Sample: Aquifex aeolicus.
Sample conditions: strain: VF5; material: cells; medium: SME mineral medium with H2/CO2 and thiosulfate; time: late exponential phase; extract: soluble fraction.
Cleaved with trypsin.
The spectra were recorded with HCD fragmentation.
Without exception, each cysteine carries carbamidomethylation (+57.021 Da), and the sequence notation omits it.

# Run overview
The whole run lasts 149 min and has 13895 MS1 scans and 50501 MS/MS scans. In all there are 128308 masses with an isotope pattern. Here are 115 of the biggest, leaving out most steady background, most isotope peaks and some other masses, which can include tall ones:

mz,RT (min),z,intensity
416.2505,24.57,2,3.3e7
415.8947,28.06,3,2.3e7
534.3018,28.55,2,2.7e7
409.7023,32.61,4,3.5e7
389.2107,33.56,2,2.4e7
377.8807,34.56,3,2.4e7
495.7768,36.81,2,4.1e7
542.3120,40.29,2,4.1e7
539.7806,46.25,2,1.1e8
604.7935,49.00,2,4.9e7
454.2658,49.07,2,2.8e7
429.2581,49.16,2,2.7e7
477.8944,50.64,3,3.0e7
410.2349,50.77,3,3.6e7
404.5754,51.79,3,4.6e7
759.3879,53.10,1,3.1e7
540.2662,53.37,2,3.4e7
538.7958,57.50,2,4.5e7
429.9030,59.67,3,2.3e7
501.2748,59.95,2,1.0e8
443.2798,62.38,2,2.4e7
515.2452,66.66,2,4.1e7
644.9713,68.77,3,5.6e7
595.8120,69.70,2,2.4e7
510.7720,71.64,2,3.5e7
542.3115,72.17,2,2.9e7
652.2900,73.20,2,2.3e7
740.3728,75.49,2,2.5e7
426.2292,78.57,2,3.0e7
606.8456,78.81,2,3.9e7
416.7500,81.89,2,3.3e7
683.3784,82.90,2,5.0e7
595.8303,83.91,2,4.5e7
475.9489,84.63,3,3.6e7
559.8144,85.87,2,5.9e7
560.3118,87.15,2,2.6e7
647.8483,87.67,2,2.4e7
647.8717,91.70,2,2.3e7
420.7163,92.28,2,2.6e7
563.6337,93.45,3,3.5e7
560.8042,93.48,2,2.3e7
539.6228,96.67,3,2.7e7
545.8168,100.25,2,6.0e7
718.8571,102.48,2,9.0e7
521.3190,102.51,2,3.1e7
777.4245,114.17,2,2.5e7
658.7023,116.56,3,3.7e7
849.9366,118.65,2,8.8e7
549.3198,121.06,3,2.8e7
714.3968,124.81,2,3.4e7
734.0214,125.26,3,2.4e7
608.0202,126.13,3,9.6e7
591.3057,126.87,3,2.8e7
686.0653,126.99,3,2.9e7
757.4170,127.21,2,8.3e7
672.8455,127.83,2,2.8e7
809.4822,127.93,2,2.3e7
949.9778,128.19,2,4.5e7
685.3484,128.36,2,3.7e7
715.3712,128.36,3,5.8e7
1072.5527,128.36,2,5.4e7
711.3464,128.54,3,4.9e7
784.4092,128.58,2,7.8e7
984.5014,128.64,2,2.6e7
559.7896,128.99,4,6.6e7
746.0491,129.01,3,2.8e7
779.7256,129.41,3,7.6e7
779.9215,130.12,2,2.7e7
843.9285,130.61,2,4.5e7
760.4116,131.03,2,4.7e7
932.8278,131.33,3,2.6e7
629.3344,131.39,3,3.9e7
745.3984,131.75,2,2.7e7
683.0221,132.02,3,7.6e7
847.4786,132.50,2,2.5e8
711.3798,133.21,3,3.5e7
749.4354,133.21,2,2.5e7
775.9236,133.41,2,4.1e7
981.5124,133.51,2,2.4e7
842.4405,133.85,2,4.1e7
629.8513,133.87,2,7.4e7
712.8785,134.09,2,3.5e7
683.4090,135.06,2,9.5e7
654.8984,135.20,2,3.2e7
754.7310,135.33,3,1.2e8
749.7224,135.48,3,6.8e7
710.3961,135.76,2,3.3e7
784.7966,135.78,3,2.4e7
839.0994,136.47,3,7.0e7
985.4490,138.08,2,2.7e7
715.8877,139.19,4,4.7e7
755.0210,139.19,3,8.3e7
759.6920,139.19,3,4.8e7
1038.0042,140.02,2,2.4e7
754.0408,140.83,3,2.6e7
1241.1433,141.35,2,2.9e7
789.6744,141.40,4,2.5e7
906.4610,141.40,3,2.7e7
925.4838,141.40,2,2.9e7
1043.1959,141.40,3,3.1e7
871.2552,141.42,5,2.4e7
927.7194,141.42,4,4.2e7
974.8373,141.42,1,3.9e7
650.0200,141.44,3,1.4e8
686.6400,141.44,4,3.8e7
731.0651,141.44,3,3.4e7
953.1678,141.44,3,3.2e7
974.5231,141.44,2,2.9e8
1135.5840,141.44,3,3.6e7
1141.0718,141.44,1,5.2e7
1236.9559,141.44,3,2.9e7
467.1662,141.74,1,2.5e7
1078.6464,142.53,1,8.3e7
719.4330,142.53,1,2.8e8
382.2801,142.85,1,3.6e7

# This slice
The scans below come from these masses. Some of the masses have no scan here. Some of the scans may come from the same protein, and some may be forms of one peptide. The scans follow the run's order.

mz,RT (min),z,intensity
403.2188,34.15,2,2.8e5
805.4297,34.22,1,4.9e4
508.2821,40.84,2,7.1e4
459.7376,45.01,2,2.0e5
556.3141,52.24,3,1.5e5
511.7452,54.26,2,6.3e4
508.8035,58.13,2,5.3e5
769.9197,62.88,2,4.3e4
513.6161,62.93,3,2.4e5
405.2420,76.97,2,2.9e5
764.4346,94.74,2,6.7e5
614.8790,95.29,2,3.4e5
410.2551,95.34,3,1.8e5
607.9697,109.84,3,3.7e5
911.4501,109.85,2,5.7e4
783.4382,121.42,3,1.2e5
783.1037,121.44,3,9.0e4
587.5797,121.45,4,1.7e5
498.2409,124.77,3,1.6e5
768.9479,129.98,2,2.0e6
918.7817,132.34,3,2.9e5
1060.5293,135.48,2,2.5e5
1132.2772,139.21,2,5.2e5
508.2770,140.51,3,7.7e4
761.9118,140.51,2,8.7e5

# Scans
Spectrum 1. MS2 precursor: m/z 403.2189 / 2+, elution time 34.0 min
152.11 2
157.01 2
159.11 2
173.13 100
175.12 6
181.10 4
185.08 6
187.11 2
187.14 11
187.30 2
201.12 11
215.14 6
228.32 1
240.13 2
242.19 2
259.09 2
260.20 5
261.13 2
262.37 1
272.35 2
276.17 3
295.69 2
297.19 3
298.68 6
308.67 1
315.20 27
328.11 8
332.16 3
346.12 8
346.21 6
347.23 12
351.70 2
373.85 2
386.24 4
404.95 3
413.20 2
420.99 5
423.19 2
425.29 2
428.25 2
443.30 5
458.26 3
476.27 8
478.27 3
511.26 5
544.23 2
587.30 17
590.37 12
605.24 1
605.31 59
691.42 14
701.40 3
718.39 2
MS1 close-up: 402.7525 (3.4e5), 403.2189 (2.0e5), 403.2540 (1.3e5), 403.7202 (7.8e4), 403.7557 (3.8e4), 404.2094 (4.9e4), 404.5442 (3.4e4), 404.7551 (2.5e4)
Suggested sequence: SIEESLK (confident, 99%)
Protein: Riboflavin biosynthesis protein RibD (ribD, O66534)
Annotation: a2 = 173.13, b2 = 201.12, y2-H2O = 242.19, internal EE = 259.09, y2 = 260.20, internal EES-H2O = 328.11, internal EES = 346.12, y3 = 347.23, y4-H2O = 458.26, y4 = 476.27, y5-H2O = 587.30, y5 = 605.31, y6 = 718.39

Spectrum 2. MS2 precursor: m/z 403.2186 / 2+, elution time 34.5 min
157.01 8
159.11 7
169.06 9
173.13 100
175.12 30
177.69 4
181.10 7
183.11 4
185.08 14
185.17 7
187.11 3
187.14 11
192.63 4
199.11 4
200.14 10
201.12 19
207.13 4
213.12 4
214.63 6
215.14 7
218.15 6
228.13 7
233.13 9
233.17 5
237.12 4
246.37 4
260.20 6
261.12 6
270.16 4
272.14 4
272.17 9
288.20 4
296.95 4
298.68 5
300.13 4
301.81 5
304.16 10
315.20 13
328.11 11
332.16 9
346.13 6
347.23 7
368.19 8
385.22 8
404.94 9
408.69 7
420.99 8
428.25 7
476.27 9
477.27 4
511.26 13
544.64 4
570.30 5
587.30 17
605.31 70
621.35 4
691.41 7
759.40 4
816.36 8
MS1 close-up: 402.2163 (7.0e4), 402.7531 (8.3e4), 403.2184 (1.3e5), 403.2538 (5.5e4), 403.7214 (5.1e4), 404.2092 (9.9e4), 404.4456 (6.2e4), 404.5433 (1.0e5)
The same precursor as scan 1 and at about the same time. Recurring here: that scan's b2, y2, y3, y4 and y5.
Suggested sequence: SIEESLK (probable, 90%)
Protein: Riboflavin biosynthesis protein RibD (ribD, O66534)
Annotation: a2 = 173.13, b2-H2O = 183.11, b2 = 201.12, y2 = 260.20, internal EES-H2O = 328.11, internal EES = 346.13, y3 = 347.23, y4 = 476.27, y5-H2O = 587.30, y5 = 605.31

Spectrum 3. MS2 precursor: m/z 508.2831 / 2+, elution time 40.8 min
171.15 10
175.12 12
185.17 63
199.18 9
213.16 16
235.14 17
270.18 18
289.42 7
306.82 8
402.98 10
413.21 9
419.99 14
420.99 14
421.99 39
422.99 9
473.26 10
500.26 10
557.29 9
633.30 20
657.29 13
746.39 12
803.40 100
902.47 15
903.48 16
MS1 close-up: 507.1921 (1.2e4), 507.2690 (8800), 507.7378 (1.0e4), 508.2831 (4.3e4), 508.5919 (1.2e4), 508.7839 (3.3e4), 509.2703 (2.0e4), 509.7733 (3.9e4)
Suggested sequence: IVGLGYHEK (confident, 99%)
Protein: Riboflavin biosynthesis protein RibD (ribD, O66534)
Annotation: a2 = 185.17, b2 = 213.16, b3 = 270.18, y3 = 413.21, y5 = 633.30, y6 = 746.39, y7 = 803.40, y8 = 902.47, y8 13C = 903.48

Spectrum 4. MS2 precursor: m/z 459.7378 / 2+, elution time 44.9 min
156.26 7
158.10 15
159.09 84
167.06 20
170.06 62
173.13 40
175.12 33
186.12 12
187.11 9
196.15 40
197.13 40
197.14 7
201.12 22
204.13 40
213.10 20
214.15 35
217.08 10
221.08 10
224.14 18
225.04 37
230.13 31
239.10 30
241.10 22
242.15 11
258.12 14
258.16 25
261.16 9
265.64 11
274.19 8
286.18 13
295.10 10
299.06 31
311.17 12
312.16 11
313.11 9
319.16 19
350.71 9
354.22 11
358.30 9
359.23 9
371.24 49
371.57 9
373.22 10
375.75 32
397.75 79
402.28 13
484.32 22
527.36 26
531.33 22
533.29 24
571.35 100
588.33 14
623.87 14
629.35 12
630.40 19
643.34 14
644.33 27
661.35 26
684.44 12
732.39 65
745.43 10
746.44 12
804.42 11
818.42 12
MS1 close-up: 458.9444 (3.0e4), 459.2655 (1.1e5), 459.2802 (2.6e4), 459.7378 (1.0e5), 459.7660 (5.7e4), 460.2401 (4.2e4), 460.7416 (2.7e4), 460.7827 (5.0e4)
Suggested sequence: WAQTLDGK (confident, 99%)
Protein: Riboflavin biosynthesis protein RibD (ribD, O66534)
Annotation: imm(W) = 159.09, y2-H2O = 186.12, y2-NH3 = 187.11, y2 = 204.13, a2 = 230.13, b2 = 258.12, y3 = 319.16, y5 = 533.29, y6-H2O = 643.34, y6-NH3 = 644.33, y6 = 661.35, y7 = 732.39

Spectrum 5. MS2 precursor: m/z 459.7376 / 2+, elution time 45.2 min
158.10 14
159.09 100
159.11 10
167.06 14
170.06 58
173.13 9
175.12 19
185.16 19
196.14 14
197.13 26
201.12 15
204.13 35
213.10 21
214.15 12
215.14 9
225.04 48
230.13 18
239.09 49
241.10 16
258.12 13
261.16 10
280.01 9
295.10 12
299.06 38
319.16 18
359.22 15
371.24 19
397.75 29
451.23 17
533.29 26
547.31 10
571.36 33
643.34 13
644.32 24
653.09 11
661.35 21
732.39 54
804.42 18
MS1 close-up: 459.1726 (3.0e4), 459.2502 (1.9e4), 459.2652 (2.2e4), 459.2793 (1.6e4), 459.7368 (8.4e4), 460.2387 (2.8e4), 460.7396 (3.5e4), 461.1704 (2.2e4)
Same precursor as scan 4 and at about the same time. Shared peaks include that scan's b2, y2, y3, y5, y6 and y7.
Suggested sequence: WAQTLDGK (confident, 99%)
Protein: Riboflavin biosynthesis protein RibD (ribD, O66534)
Annotation: imm(W) = 159.09, y2 = 204.13, a2 = 230.13, b2 = 258.12, y3 = 319.16, p-NH3 2+ = 451.23, y5 = 533.29, y6-H2O = 643.34, y6-NH3 = 644.32, y6 = 661.35, y7 = 732.39

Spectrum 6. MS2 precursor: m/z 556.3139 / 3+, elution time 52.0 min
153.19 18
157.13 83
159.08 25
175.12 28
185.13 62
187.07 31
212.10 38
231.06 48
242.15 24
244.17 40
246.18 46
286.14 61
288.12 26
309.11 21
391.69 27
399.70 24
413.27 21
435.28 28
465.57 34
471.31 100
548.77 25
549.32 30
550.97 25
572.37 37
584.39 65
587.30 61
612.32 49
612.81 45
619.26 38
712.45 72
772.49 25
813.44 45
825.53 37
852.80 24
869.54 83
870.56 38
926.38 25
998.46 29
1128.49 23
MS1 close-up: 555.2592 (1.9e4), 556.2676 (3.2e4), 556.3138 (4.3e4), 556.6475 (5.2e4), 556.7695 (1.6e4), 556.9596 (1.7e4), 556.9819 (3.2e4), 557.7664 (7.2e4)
Suggested sequence: KGYTHPNPTVGAVVVK (probable, 90%)
Protein: Riboflavin biosynthesis protein RibD (ribD, O66534)
Annotation: y2 = 246.18, b7 2+ = 399.70, y9 2+ = 435.28, y6 = 572.37, b5 = 587.30, b12 2+ = 612.32, y8 = 772.49, y9 = 869.54

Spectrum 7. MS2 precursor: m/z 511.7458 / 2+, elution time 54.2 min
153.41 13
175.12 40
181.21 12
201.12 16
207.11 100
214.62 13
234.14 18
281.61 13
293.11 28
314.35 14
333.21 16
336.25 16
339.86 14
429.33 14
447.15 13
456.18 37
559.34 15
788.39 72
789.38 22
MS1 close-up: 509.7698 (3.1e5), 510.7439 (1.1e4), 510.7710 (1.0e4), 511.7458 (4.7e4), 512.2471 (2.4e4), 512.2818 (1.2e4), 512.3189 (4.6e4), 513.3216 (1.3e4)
Suggested sequence: AYYEYVSK (possible, 60%) or other (possible, 40%)
Protein: Sugar fermentation stimulation protein homolog (sfsA, O66469), if the peptide is right
Annotation: a2 = 207.11, y2 = 234.14, internal YE = 293.11, y3 = 333.21, internal YYE = 456.18, y6 = 788.39

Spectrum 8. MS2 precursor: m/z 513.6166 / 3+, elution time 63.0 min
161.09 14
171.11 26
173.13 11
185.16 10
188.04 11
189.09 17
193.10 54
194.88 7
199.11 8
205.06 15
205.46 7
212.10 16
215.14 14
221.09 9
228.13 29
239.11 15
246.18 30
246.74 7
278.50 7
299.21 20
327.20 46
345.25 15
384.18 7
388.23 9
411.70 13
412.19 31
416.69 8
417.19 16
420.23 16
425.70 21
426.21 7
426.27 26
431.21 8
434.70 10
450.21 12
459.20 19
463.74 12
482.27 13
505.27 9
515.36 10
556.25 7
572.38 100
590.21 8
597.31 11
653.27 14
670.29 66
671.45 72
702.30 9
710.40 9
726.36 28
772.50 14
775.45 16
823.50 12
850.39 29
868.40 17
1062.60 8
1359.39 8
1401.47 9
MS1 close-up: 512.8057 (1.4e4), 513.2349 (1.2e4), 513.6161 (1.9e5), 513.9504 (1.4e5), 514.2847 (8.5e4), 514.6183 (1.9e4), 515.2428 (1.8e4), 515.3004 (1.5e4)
Against scan 6, the neutral mass is about 128.09 Da lighter. The peaks in common include that scan's y2, y6 and y8. Moved by the same mass: that scan's b5 to 459.20 (b4 here).
Suggested sequence: GYTHPNPTVGAVVVK (confident, 99%)
Protein: Riboflavin biosynthesis protein RibD (ribD, O66534)
Annotation: internal AV = 171.11, y3 2+ = 173.13, a2 = 193.10, internal PT = 199.11, internal PN = 212.10, b2 = 221.09, internal VGA = 228.13, internal TH = 239.11, y2 = 246.18, internal VGAV = 327.20, y3 = 345.25, b7 2+ = 384.18, b8-H2O 2+ = 425.70, y9-H2O 2+ = 426.27, a4 = 431.21, b8 2+ = 434.70, internal THPN = 450.21, b4 = 459.20, y5 = 515.36, b5 = 556.25, y6 = 572.38, b6-NH3 = 653.27, b6 = 670.29, y7 = 671.45, y8 = 772.50, b8-H2O = 850.39, b8 = 868.40

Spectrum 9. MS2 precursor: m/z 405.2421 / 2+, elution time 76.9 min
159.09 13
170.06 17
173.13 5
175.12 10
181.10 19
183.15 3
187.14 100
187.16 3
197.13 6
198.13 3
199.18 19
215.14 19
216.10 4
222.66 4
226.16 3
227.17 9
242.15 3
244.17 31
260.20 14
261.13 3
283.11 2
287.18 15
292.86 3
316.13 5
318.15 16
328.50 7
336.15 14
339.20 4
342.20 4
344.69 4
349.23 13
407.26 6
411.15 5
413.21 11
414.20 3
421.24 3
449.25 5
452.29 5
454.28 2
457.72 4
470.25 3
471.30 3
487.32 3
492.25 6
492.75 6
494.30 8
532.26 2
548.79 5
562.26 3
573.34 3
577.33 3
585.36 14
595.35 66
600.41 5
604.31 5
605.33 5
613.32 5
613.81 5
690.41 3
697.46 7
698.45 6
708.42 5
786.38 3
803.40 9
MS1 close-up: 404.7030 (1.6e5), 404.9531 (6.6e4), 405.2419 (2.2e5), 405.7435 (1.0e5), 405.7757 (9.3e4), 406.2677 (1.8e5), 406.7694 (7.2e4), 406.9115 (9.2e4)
Suggested sequence: TLTSFLK (confident, 99%)
Protein: Riboflavin biosynthesis protein RibD (ribD, O66534)
Annotation: a2 = 187.14, b2-H2O = 197.13, b2 = 215.14, y2 = 260.20, internal TSF-H2O = 318.15, internal TSF = 336.15, y3 = 407.26, y4 = 494.30, y5-H2O = 577.33, y5 = 595.35, y6-H2O = 690.41, y6 = 708.42

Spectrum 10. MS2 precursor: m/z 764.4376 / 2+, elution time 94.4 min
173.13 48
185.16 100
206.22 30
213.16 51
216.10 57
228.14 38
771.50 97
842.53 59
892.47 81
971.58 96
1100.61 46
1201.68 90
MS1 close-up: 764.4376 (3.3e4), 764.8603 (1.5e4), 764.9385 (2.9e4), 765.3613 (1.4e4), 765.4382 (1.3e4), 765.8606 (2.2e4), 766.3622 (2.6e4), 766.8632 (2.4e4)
Suggested sequence: VLNTEEAPTIVITK (probable, 90%)
Protein: Riboflavin biosynthesis protein RibD (ribD, O66534)
Annotation: a2 = 185.16, b2 = 213.16, internal NT = 216.10, internal LN = 228.14, y7 = 771.50, y8 = 842.53, y9 = 971.58, y10 = 1100.61, y11 = 1201.68

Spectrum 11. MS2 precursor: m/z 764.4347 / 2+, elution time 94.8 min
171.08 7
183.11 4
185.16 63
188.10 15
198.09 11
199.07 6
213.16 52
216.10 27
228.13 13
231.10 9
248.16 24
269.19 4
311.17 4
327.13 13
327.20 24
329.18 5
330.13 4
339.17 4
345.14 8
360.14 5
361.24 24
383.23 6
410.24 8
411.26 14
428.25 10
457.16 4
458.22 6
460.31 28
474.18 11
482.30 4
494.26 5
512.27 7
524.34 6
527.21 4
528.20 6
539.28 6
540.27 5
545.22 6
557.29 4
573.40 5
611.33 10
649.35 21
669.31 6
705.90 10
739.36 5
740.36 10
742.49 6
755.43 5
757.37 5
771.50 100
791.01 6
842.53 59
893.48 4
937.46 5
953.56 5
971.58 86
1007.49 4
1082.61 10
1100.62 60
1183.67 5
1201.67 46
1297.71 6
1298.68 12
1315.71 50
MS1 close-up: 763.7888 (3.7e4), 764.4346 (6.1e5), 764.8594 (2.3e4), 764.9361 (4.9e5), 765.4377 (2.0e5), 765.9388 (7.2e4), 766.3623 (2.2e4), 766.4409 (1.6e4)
Same precursor as scan 10 and at about the same time. The peaks in common include scan 10's b2, y7, y8, y9, y10 and y11.
Suggested sequence: VLNTEEAPTIVITK (confident, 99%)
Protein: Riboflavin biosynthesis protein RibD (ribD, O66534)
Annotation: a2 = 185.16, internal NT-CO = 188.10, internal NT-H2O = 198.09, b2 = 213.16, internal NT = 216.10, internal LN = 228.13, internal TE = 231.10, y2 = 248.16, internal LNT-H2O = 311.17, internal NTE-H2O = 327.13, b3 = 327.20, internal LNT = 329.18, internal EEA = 330.13, internal NTE = 345.14, internal TEE = 360.14, y3 = 361.24, internal APTI = 383.23, b4-H2O = 410.24, internal PTIV = 411.26, b4 = 428.25, internal LNTE = 458.22, y4 = 460.31, internal NTEE = 474.18, internal PTIVI = 524.34, b5-H2O = 539.28, b5-NH3 = 540.27, b5 = 557.29, y5 = 573.40, y12-H2O 2+ = 649.35, b6-NH3 = 669.31, y13-H2O 2+ = 705.90, b7-H2O = 739.36, p-H2O 2+ = 755.43, b7 = 757.37, y7 = 771.50, y8 = 842.53, b9-H2O = 937.46, y9-H2O = 953.56, y9 = 971.58, y10-H2O = 1082.61, y10 = 1100.62, y11 = 1201.67, y12-NH3 = 1298.68, y12 = 1315.71

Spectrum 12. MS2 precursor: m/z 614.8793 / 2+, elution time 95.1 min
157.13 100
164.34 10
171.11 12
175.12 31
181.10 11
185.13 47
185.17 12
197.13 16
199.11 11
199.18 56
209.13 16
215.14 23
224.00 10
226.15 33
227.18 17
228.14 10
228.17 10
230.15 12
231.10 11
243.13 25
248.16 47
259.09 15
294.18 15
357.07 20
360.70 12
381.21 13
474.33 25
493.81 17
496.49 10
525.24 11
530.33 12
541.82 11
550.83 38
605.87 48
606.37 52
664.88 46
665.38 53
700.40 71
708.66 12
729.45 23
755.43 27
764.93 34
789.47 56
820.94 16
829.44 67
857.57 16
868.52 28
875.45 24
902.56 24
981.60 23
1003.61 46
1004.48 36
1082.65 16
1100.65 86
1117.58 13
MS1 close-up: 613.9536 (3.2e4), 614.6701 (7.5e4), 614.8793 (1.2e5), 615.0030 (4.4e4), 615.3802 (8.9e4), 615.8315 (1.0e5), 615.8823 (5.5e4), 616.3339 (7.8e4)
Suggested sequence: KPTISLDLLTK (confident, 99%)
Protein: Uncharacterized protein aq_1845 (aq_1845, O67699)
Annotation: b2-NH3 = 209.13, b2 = 226.15, y2-H2O = 230.15, y2 = 248.16, y4 = 474.33, b10 2+ = 541.82, y10 2+ = 550.83, p-H2O 2+ = 605.87, p-NH3 2+ = 606.37, b7 = 755.43, y7 = 789.47, b8 = 868.52, y8 = 902.56, b9 = 981.60, y9 = 1003.61, b10 = 1082.65, y10 = 1100.65

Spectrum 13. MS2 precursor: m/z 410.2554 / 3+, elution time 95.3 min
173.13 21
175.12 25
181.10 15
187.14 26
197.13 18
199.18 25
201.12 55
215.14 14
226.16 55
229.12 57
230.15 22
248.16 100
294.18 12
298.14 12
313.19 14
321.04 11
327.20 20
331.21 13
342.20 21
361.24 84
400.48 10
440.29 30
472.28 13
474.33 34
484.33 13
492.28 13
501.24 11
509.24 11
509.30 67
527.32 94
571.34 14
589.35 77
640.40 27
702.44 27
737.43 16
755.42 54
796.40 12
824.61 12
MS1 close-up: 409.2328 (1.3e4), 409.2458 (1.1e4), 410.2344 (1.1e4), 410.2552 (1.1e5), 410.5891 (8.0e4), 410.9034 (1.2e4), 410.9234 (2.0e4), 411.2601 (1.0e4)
Same neutral mass as scan 12, at another charge and at about the same time. Recurring here: that scan's b2, b7, y2 and y4.
Suggested sequence: KPTISLDLLTK (confident, 99%)
Protein: Uncharacterized protein aq_1845 (aq_1845, O67699)
Annotation: internal IS-CO = 173.13, internal TI-CO = 187.14, internal TI-H2O = 197.13, internal IS = 201.12, internal TI = 215.14, b2 = 226.16, internal LD = 229.12, y2-H2O = 230.15, y2 = 248.16, b3 = 327.20, internal LDL = 342.20, y3 = 361.24, b4 = 440.29, y4 = 474.33, b5-H2O = 509.30, b5 = 527.32, y5-H2O = 571.34, y5 = 589.35, b6 = 640.40, y6 = 702.44, b7-H2O = 737.43, b7 = 755.42

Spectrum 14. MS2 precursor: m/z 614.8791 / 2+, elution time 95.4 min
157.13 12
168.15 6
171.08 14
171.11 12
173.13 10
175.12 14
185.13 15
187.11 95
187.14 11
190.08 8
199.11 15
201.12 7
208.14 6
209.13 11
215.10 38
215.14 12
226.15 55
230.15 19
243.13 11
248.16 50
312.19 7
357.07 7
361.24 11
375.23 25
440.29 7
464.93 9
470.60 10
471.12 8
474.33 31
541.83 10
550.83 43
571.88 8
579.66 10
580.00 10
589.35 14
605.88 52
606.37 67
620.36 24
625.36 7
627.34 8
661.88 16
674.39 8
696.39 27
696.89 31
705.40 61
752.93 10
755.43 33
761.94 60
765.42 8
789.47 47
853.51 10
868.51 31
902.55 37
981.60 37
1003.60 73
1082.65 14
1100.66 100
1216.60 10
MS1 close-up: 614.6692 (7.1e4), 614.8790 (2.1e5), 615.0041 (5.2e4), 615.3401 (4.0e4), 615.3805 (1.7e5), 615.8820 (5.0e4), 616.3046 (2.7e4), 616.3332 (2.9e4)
Same precursor as scan 12 and at about the same time. The peaks in common include that scan's b10 2+, y2, y4, y7, y8, y9, y10 and y10 2+.
Suggested sequence: KPTISLDLLTK (confident, 99%)
Protein: Uncharacterized protein aq_1845 (aq_1845, O67699)
Annotation: internal PT-CO = 171.11, internal IS-CO = 173.13, internal TI-CO = 187.14, internal PT = 199.11, internal IS = 201.12, b2-H2O = 208.14, b2-NH3 = 209.13, internal TI = 215.14, b2 = 226.15, y2-H2O = 230.15, y2 = 248.16, b6-NH3 2+ = 312.19, y3 = 361.24, b4 = 440.29, y4 = 474.33, b10 2+ = 541.83, y10 2+ = 550.83, y5 = 589.35, p-H2O 2+ = 605.88, p-NH3 2+ = 606.37, b7 = 755.43, y7 = 789.47, b8 = 868.51, y8 = 902.55, b9 = 981.60, y9 = 1003.60, b10 = 1082.65, y10 = 1100.66

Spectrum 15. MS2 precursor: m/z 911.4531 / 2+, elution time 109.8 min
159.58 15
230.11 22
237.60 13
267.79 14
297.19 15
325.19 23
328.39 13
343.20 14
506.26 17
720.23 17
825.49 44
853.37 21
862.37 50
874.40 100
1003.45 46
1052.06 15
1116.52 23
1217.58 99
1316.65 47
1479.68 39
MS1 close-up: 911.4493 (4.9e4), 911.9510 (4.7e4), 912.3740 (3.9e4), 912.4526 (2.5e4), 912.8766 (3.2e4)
Suggested sequence: GATLYVTLEPCTHFGR (probable, 90%)
Protein: Riboflavin biosynthesis protein RibD (ribD, O66534)
Annotation: b3 = 230.11, b4-H2O = 325.19, b4 = 343.20, b5 = 506.26, y7 = 874.40, y8 = 1003.45, y9 = 1116.52, y10 = 1217.58, y11 = 1316.65, y12 = 1479.68

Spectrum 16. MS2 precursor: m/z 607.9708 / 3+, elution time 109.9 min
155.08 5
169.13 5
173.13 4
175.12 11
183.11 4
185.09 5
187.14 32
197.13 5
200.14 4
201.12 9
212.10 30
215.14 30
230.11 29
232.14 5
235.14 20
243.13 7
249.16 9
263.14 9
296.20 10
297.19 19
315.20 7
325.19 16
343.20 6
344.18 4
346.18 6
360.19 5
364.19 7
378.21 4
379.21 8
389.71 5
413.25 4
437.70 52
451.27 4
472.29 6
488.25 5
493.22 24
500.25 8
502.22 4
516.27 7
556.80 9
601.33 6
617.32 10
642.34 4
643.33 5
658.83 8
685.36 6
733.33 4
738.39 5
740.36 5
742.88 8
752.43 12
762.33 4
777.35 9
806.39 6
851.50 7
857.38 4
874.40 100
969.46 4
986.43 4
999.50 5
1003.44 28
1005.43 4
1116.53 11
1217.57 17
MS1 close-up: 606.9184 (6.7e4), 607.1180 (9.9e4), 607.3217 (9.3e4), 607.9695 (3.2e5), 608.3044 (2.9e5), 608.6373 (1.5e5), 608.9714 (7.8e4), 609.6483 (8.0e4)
The same neutral mass as scan 15, at another charge and at about the same time. Shared peaks include that scan's b3, b4, y7, y8, y9 and y10.
Suggested sequence: GATLYVTLEPCTHFGR (confident, 99%)
Protein: Riboflavin biosynthesis protein RibD (ribD, O66534)
Annotation: internal VT-CO = 173.13, y1 = 175.12, internal VT-H2O = 183.11, internal TL-CO = 187.14, internal TL-H2O = 197.13, internal VT = 201.12, b3-H2O = 212.10, internal TL = 215.14, b3 = 230.11, y2 = 232.14, internal YV-CO = 235.14, internal LE = 243.13, internal YV = 263.14, a4 = 315.20, b4-H2O = 325.19, b4 = 343.20, internal TLE = 344.18, internal YVT-H2O = 346.18, internal TLY-H2O = 360.19, internal YVT = 364.19, internal TLY = 378.21, y3 = 379.21, y7 2+ = 437.70, b5-H2O = 488.25, y8-H2O 2+ = 493.22, y8 2+ = 502.22, y4 = 516.27, y5 = 617.32, y11 2+ = 658.83, y12 2+ = 740.36, y6 = 777.35, y7-NH3 = 857.38, y7 = 874.40, y8-NH3 = 986.43, y8 = 1003.44, y9 = 1116.53, y10 = 1217.57

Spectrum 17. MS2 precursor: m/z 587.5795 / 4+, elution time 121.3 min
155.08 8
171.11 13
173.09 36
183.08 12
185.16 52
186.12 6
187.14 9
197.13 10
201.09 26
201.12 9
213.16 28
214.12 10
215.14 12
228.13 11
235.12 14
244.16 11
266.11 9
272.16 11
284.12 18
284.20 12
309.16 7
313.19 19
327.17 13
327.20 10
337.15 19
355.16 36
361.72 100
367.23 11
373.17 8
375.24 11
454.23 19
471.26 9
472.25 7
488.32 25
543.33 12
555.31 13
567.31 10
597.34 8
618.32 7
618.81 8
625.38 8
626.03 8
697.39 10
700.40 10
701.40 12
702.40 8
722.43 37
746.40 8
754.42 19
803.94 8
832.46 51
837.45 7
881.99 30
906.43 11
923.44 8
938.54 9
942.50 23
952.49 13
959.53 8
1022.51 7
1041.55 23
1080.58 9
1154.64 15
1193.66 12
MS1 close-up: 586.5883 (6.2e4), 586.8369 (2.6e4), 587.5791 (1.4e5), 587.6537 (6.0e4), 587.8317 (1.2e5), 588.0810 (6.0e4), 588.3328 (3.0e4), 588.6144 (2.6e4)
Suggested sequence: EATAVLVGVNTVIKDDPHLTVR (confident, 99%)
Protein: Riboflavin biosynthesis protein RibD (ribD, O66534)
Annotation: internal AV = 171.11, a2 = 173.09, b2-H2O = 183.08, internal VL-CO = 185.16, internal VN-CO = 186.12, internal LT-CO = 187.14, internal LT-H2O = 197.13, b2 = 201.09, internal TV = 201.12, internal VL = 213.16, internal VN = 214.12, internal LT = 215.14, internal PH = 235.12, internal TAV = 272.16, b3-H2O = 284.12, internal AVL = 284.20, y5 2+ = 313.19, b4-H2O = 355.16, y6 2+ = 361.72, b4 = 373.17, y3 = 375.24, b5-H2O = 454.23, b5 = 472.25, y4 = 488.32, y15 3+ = 555.31, b6-H2O = 567.31, y10 2+ = 597.34, y5 = 625.38, y17 3+ = 626.03, y12 2+ = 697.39, y6 = 722.43, y13 2+ = 754.42, y14 2+ = 803.94, y15 2+ = 832.46, y7 = 837.45, y16 2+ = 881.99, y17 2+ = 938.54, y8 = 952.49, y9 = 1080.58, b12 = 1154.64, y10 = 1193.66

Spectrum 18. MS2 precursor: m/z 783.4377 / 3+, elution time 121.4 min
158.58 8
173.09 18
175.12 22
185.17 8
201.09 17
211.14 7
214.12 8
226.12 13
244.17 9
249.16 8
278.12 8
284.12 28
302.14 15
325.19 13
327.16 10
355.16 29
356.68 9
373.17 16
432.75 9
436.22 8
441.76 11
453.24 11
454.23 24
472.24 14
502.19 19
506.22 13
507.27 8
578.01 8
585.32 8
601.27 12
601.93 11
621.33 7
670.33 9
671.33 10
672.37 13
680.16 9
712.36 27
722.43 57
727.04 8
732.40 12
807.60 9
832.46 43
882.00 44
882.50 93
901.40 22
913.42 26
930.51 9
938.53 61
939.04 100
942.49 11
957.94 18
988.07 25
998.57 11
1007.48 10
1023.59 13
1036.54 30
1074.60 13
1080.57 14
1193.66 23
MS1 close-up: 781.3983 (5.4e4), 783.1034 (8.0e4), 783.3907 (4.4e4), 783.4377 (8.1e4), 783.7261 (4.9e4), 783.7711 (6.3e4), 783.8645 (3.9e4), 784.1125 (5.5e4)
Suggested sequence: EATAVLVGVNTVIKDDPHLTVR picked at isotope +1 (confident, 99%)
Protein: Riboflavin biosynthesis protein RibD (ribD, O66534)
Annotation: a2 = 173.09, y1 = 175.12, b2 = 201.09, internal VN = 214.12, b3-H2O = 284.12, b3 = 302.14, b4-H2O = 355.16, b4 = 373.17, b5-H2O = 454.23, b5 = 472.24, b6 = 585.32, y6 = 722.43, y15 2+ = 832.46, y16 2+ = 882.00, y16 2+ 13C = 882.50, b18 2+ = 930.51, y17 2+ = 938.53, y17 2+ 13C = 939.04, y18 2+ = 988.07, y19 2+ = 1023.59, y9 = 1080.57, y10 = 1193.66

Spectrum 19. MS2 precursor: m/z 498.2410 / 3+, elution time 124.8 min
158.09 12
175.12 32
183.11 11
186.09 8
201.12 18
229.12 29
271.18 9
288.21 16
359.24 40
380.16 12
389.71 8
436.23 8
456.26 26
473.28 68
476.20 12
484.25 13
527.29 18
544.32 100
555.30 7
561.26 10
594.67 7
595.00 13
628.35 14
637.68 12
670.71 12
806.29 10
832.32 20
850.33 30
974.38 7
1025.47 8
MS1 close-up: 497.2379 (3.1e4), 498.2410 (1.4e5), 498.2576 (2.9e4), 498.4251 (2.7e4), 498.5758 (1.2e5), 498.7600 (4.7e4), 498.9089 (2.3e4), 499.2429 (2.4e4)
Suggested sequence: none found

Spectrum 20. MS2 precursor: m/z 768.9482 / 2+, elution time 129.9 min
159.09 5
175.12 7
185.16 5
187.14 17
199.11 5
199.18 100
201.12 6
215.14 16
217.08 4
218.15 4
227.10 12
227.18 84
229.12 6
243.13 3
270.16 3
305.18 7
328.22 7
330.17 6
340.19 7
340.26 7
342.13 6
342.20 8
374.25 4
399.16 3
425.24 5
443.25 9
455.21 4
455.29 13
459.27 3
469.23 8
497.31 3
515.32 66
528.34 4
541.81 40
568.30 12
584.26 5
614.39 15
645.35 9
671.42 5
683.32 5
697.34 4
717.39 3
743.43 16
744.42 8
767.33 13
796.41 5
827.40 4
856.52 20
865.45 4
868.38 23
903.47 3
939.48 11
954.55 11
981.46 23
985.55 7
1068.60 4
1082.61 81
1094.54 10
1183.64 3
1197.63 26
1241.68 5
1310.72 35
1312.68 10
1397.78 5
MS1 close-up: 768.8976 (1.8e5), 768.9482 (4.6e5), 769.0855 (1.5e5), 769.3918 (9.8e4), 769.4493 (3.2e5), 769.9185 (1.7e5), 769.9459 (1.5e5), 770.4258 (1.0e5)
Suggested sequence: IILDPELEVPLSAK (confident, 99%)
Protein: Riboflavin biosynthesis protein RibD (ribD, O66534)
Annotation: internal PE-CO = 199.11, a2 = 199.18, y2-NH3 = 201.12, internal EL-CO = 215.14, y2 = 218.15, internal PE = 227.10, b2 = 227.18, internal LD = 229.12, internal EL = 243.13, y3 = 305.18, internal PEL = 340.19, b3 = 340.26, internal DPE = 342.13, internal ILD = 342.20, internal LDPE = 455.21, b4 = 455.29, internal PELE = 469.23, y5-H2O = 497.31, y5 = 515.32, y10 2+ = 541.81, internal PELEV = 568.30, y6 = 614.39, y7 = 743.43, y8 = 856.52, y9 = 985.55, y10 = 1082.61, y11 = 1197.63, y12 = 1310.72

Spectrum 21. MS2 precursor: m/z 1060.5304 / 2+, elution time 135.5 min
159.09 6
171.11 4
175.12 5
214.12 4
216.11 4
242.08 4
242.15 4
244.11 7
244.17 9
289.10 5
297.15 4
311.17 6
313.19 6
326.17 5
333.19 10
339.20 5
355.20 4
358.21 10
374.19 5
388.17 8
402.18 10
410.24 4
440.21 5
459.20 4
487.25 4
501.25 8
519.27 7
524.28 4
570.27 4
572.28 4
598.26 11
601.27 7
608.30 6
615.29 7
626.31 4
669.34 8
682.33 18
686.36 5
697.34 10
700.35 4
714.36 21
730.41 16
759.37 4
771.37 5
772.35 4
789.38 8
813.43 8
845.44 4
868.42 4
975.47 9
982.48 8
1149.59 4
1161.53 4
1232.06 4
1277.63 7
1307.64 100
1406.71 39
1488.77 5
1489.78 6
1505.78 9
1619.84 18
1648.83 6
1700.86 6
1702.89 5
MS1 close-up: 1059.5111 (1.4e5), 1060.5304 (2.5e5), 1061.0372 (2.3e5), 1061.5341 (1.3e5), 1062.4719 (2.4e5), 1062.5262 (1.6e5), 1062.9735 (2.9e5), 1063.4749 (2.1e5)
Suggested sequence: LGACVNVVPEVNSVYWWK (confident, 99%)
Protein: Periplasmic divalent cation tolerance protein (cutA, O67123)
Annotation: imm(W) = 159.09, b2 = 171.11, internal VN = 214.12, b3 = 242.15, internal GAC = 289.10, internal VNV = 313.19, internal VPE = 326.17, y2 = 333.19, a4 = 374.19, internal GACV = 388.17, b4 = 402.18, internal NVVP = 410.24, internal PEVN = 440.21, b5 = 501.25, y3 = 519.27, b6-NH3 = 598.26, b6 = 615.29, internal PEVNSV = 626.31, y4 = 682.33, a7 = 686.36, b7-NH3 = 697.34, b7 = 714.36, b8 = 813.43, y6 = 868.42, y7 = 982.48, y10 = 1307.64, y11 = 1406.71, y12-NH3 = 1488.77, y12-NH3 13C = 1489.78, y12 = 1505.78, y13 = 1619.84, y14-H2O = 1700.86

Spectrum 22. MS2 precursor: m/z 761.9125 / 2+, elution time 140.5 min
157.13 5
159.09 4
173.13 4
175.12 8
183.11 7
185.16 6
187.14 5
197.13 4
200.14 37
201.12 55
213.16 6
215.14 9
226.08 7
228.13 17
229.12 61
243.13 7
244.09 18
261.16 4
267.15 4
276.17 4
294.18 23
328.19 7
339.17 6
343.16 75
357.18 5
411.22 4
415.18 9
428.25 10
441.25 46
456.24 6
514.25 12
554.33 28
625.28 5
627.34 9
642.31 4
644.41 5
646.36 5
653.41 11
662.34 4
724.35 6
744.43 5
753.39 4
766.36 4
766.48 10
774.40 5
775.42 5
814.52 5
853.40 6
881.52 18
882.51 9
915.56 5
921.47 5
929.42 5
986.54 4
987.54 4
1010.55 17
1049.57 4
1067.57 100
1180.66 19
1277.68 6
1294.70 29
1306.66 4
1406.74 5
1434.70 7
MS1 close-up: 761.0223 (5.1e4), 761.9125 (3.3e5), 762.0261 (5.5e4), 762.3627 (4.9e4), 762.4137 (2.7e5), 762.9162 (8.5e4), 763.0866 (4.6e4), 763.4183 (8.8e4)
Suggested sequence: VENLGEDLVIFFK (confident, 99%)
Protein: Riboflavin biosynthesis protein RibD (ribD, O66534)
Annotation: internal LV-CO = 185.16, internal NL-CO = 200.14, a2 = 201.12, internal LV = 213.16, internal EN-H2O = 226.08, internal NL = 228.13, b2 = 229.12, internal EN = 244.09, internal IF = 261.16, y2-H2O = 276.17, y2 = 294.18, internal DLV = 328.19, internal ENL-H2O = 339.17, b3 = 343.16, internal ENL = 357.18, internal LGED = 415.18, y3 = 441.25, b4 = 456.24, y4 = 554.33, b6-NH3 = 625.28, b6 = 642.31, y5 = 653.41, p-NH3 2+ = 753.39, y6 = 766.48, b8-NH3 = 853.40, y7 = 881.52, y8 = 1010.55, y9-H2O = 1049.57, y9 = 1067.57, y10 = 1180.66, y11-NH3 = 1277.68, y11 = 1294.70

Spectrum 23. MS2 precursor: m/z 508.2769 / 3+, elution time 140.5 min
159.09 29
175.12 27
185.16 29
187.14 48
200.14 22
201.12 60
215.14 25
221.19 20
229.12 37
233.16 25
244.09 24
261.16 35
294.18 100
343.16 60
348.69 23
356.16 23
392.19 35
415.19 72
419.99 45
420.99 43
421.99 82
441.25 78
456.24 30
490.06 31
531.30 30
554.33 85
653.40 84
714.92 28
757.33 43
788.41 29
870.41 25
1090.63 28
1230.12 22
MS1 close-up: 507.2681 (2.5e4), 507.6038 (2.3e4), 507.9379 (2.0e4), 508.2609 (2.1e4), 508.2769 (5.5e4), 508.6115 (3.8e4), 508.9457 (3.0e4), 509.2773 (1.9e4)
Same neutral mass as scan 22, at another charge and at about the same time. The peaks in common include scan 22's b2, b3, b4, y2, y3, y4 and y5.
Suggested sequence: VENLGEDLVIFFK (confident, 99%)
Protein: Riboflavin biosynthesis protein RibD (ribD, O66534)
Annotation: a2 = 201.12, b2 = 229.12, internal IF-CO = 233.16, internal EN = 244.09, internal IF = 261.16, y2 = 294.18, b3 = 343.16, y3 = 441.25, b4 = 456.24, y4 = 554.33, y5 = 653.40, b7 = 757.33, b8 = 870.41

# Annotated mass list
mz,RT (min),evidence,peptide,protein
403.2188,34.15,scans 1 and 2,SIEESLK,ribD
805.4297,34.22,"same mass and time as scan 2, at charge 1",SIEESLK,ribD
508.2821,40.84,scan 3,IVGLGYHEK,ribD
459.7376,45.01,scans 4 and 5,WAQTLDGK,ribD
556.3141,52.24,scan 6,KGYTHPNPTVGAVVVK,ribD
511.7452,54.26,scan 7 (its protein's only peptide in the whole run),AYYEYVSK (uncertain),"sfsA, if the peptide is right (rests on one peptide)"
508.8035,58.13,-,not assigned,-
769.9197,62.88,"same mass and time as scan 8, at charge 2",GYTHPNPTVGAVVVK,ribD
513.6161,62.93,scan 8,GYTHPNPTVGAVVVK,ribD
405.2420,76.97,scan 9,TLTSFLK,ribD
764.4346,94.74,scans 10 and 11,VLNTEEAPTIVITK,ribD
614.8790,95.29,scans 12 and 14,KPTISLDLLTK,aq_1845
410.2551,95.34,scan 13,KPTISLDLLTK,aq_1845
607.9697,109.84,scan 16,GATLYVTLEPCTHFGR,ribD
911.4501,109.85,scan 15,GATLYVTLEPCTHFGR,ribD
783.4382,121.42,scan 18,EATAVLVGVNTVIKDDPHLTVR picked at isotope +1,ribD
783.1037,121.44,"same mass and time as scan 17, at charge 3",EATAVLVGVNTVIKDDPHLTVR,ribD
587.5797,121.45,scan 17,EATAVLVGVNTVIKDDPHLTVR,ribD
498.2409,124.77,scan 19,not assigned,-
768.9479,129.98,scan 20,IILDPELEVPLSAK,ribD
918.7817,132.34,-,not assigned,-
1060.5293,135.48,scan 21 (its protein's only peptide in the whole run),LGACVNVVPEVNSVYWWK,cutA (rests on one peptide)
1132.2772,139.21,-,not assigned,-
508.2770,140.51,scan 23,VENLGEDLVIFFK,ribD
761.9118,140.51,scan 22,VENLGEDLVIFFK,ribD

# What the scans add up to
- Scans 1, 2, 3, 4, 5, 6, 8, 9, 10, 11, 15, 16, 17, 18, 20, 22 and 23: 11 peptides of Riboflavin biosynthesis protein RibD (ribD, O66534). These scans cover residues 21-36, 40-48, 68-83, 156-163, 189-210, 221-248, 295-301, 330-336 and 342-354 of its 356 residues.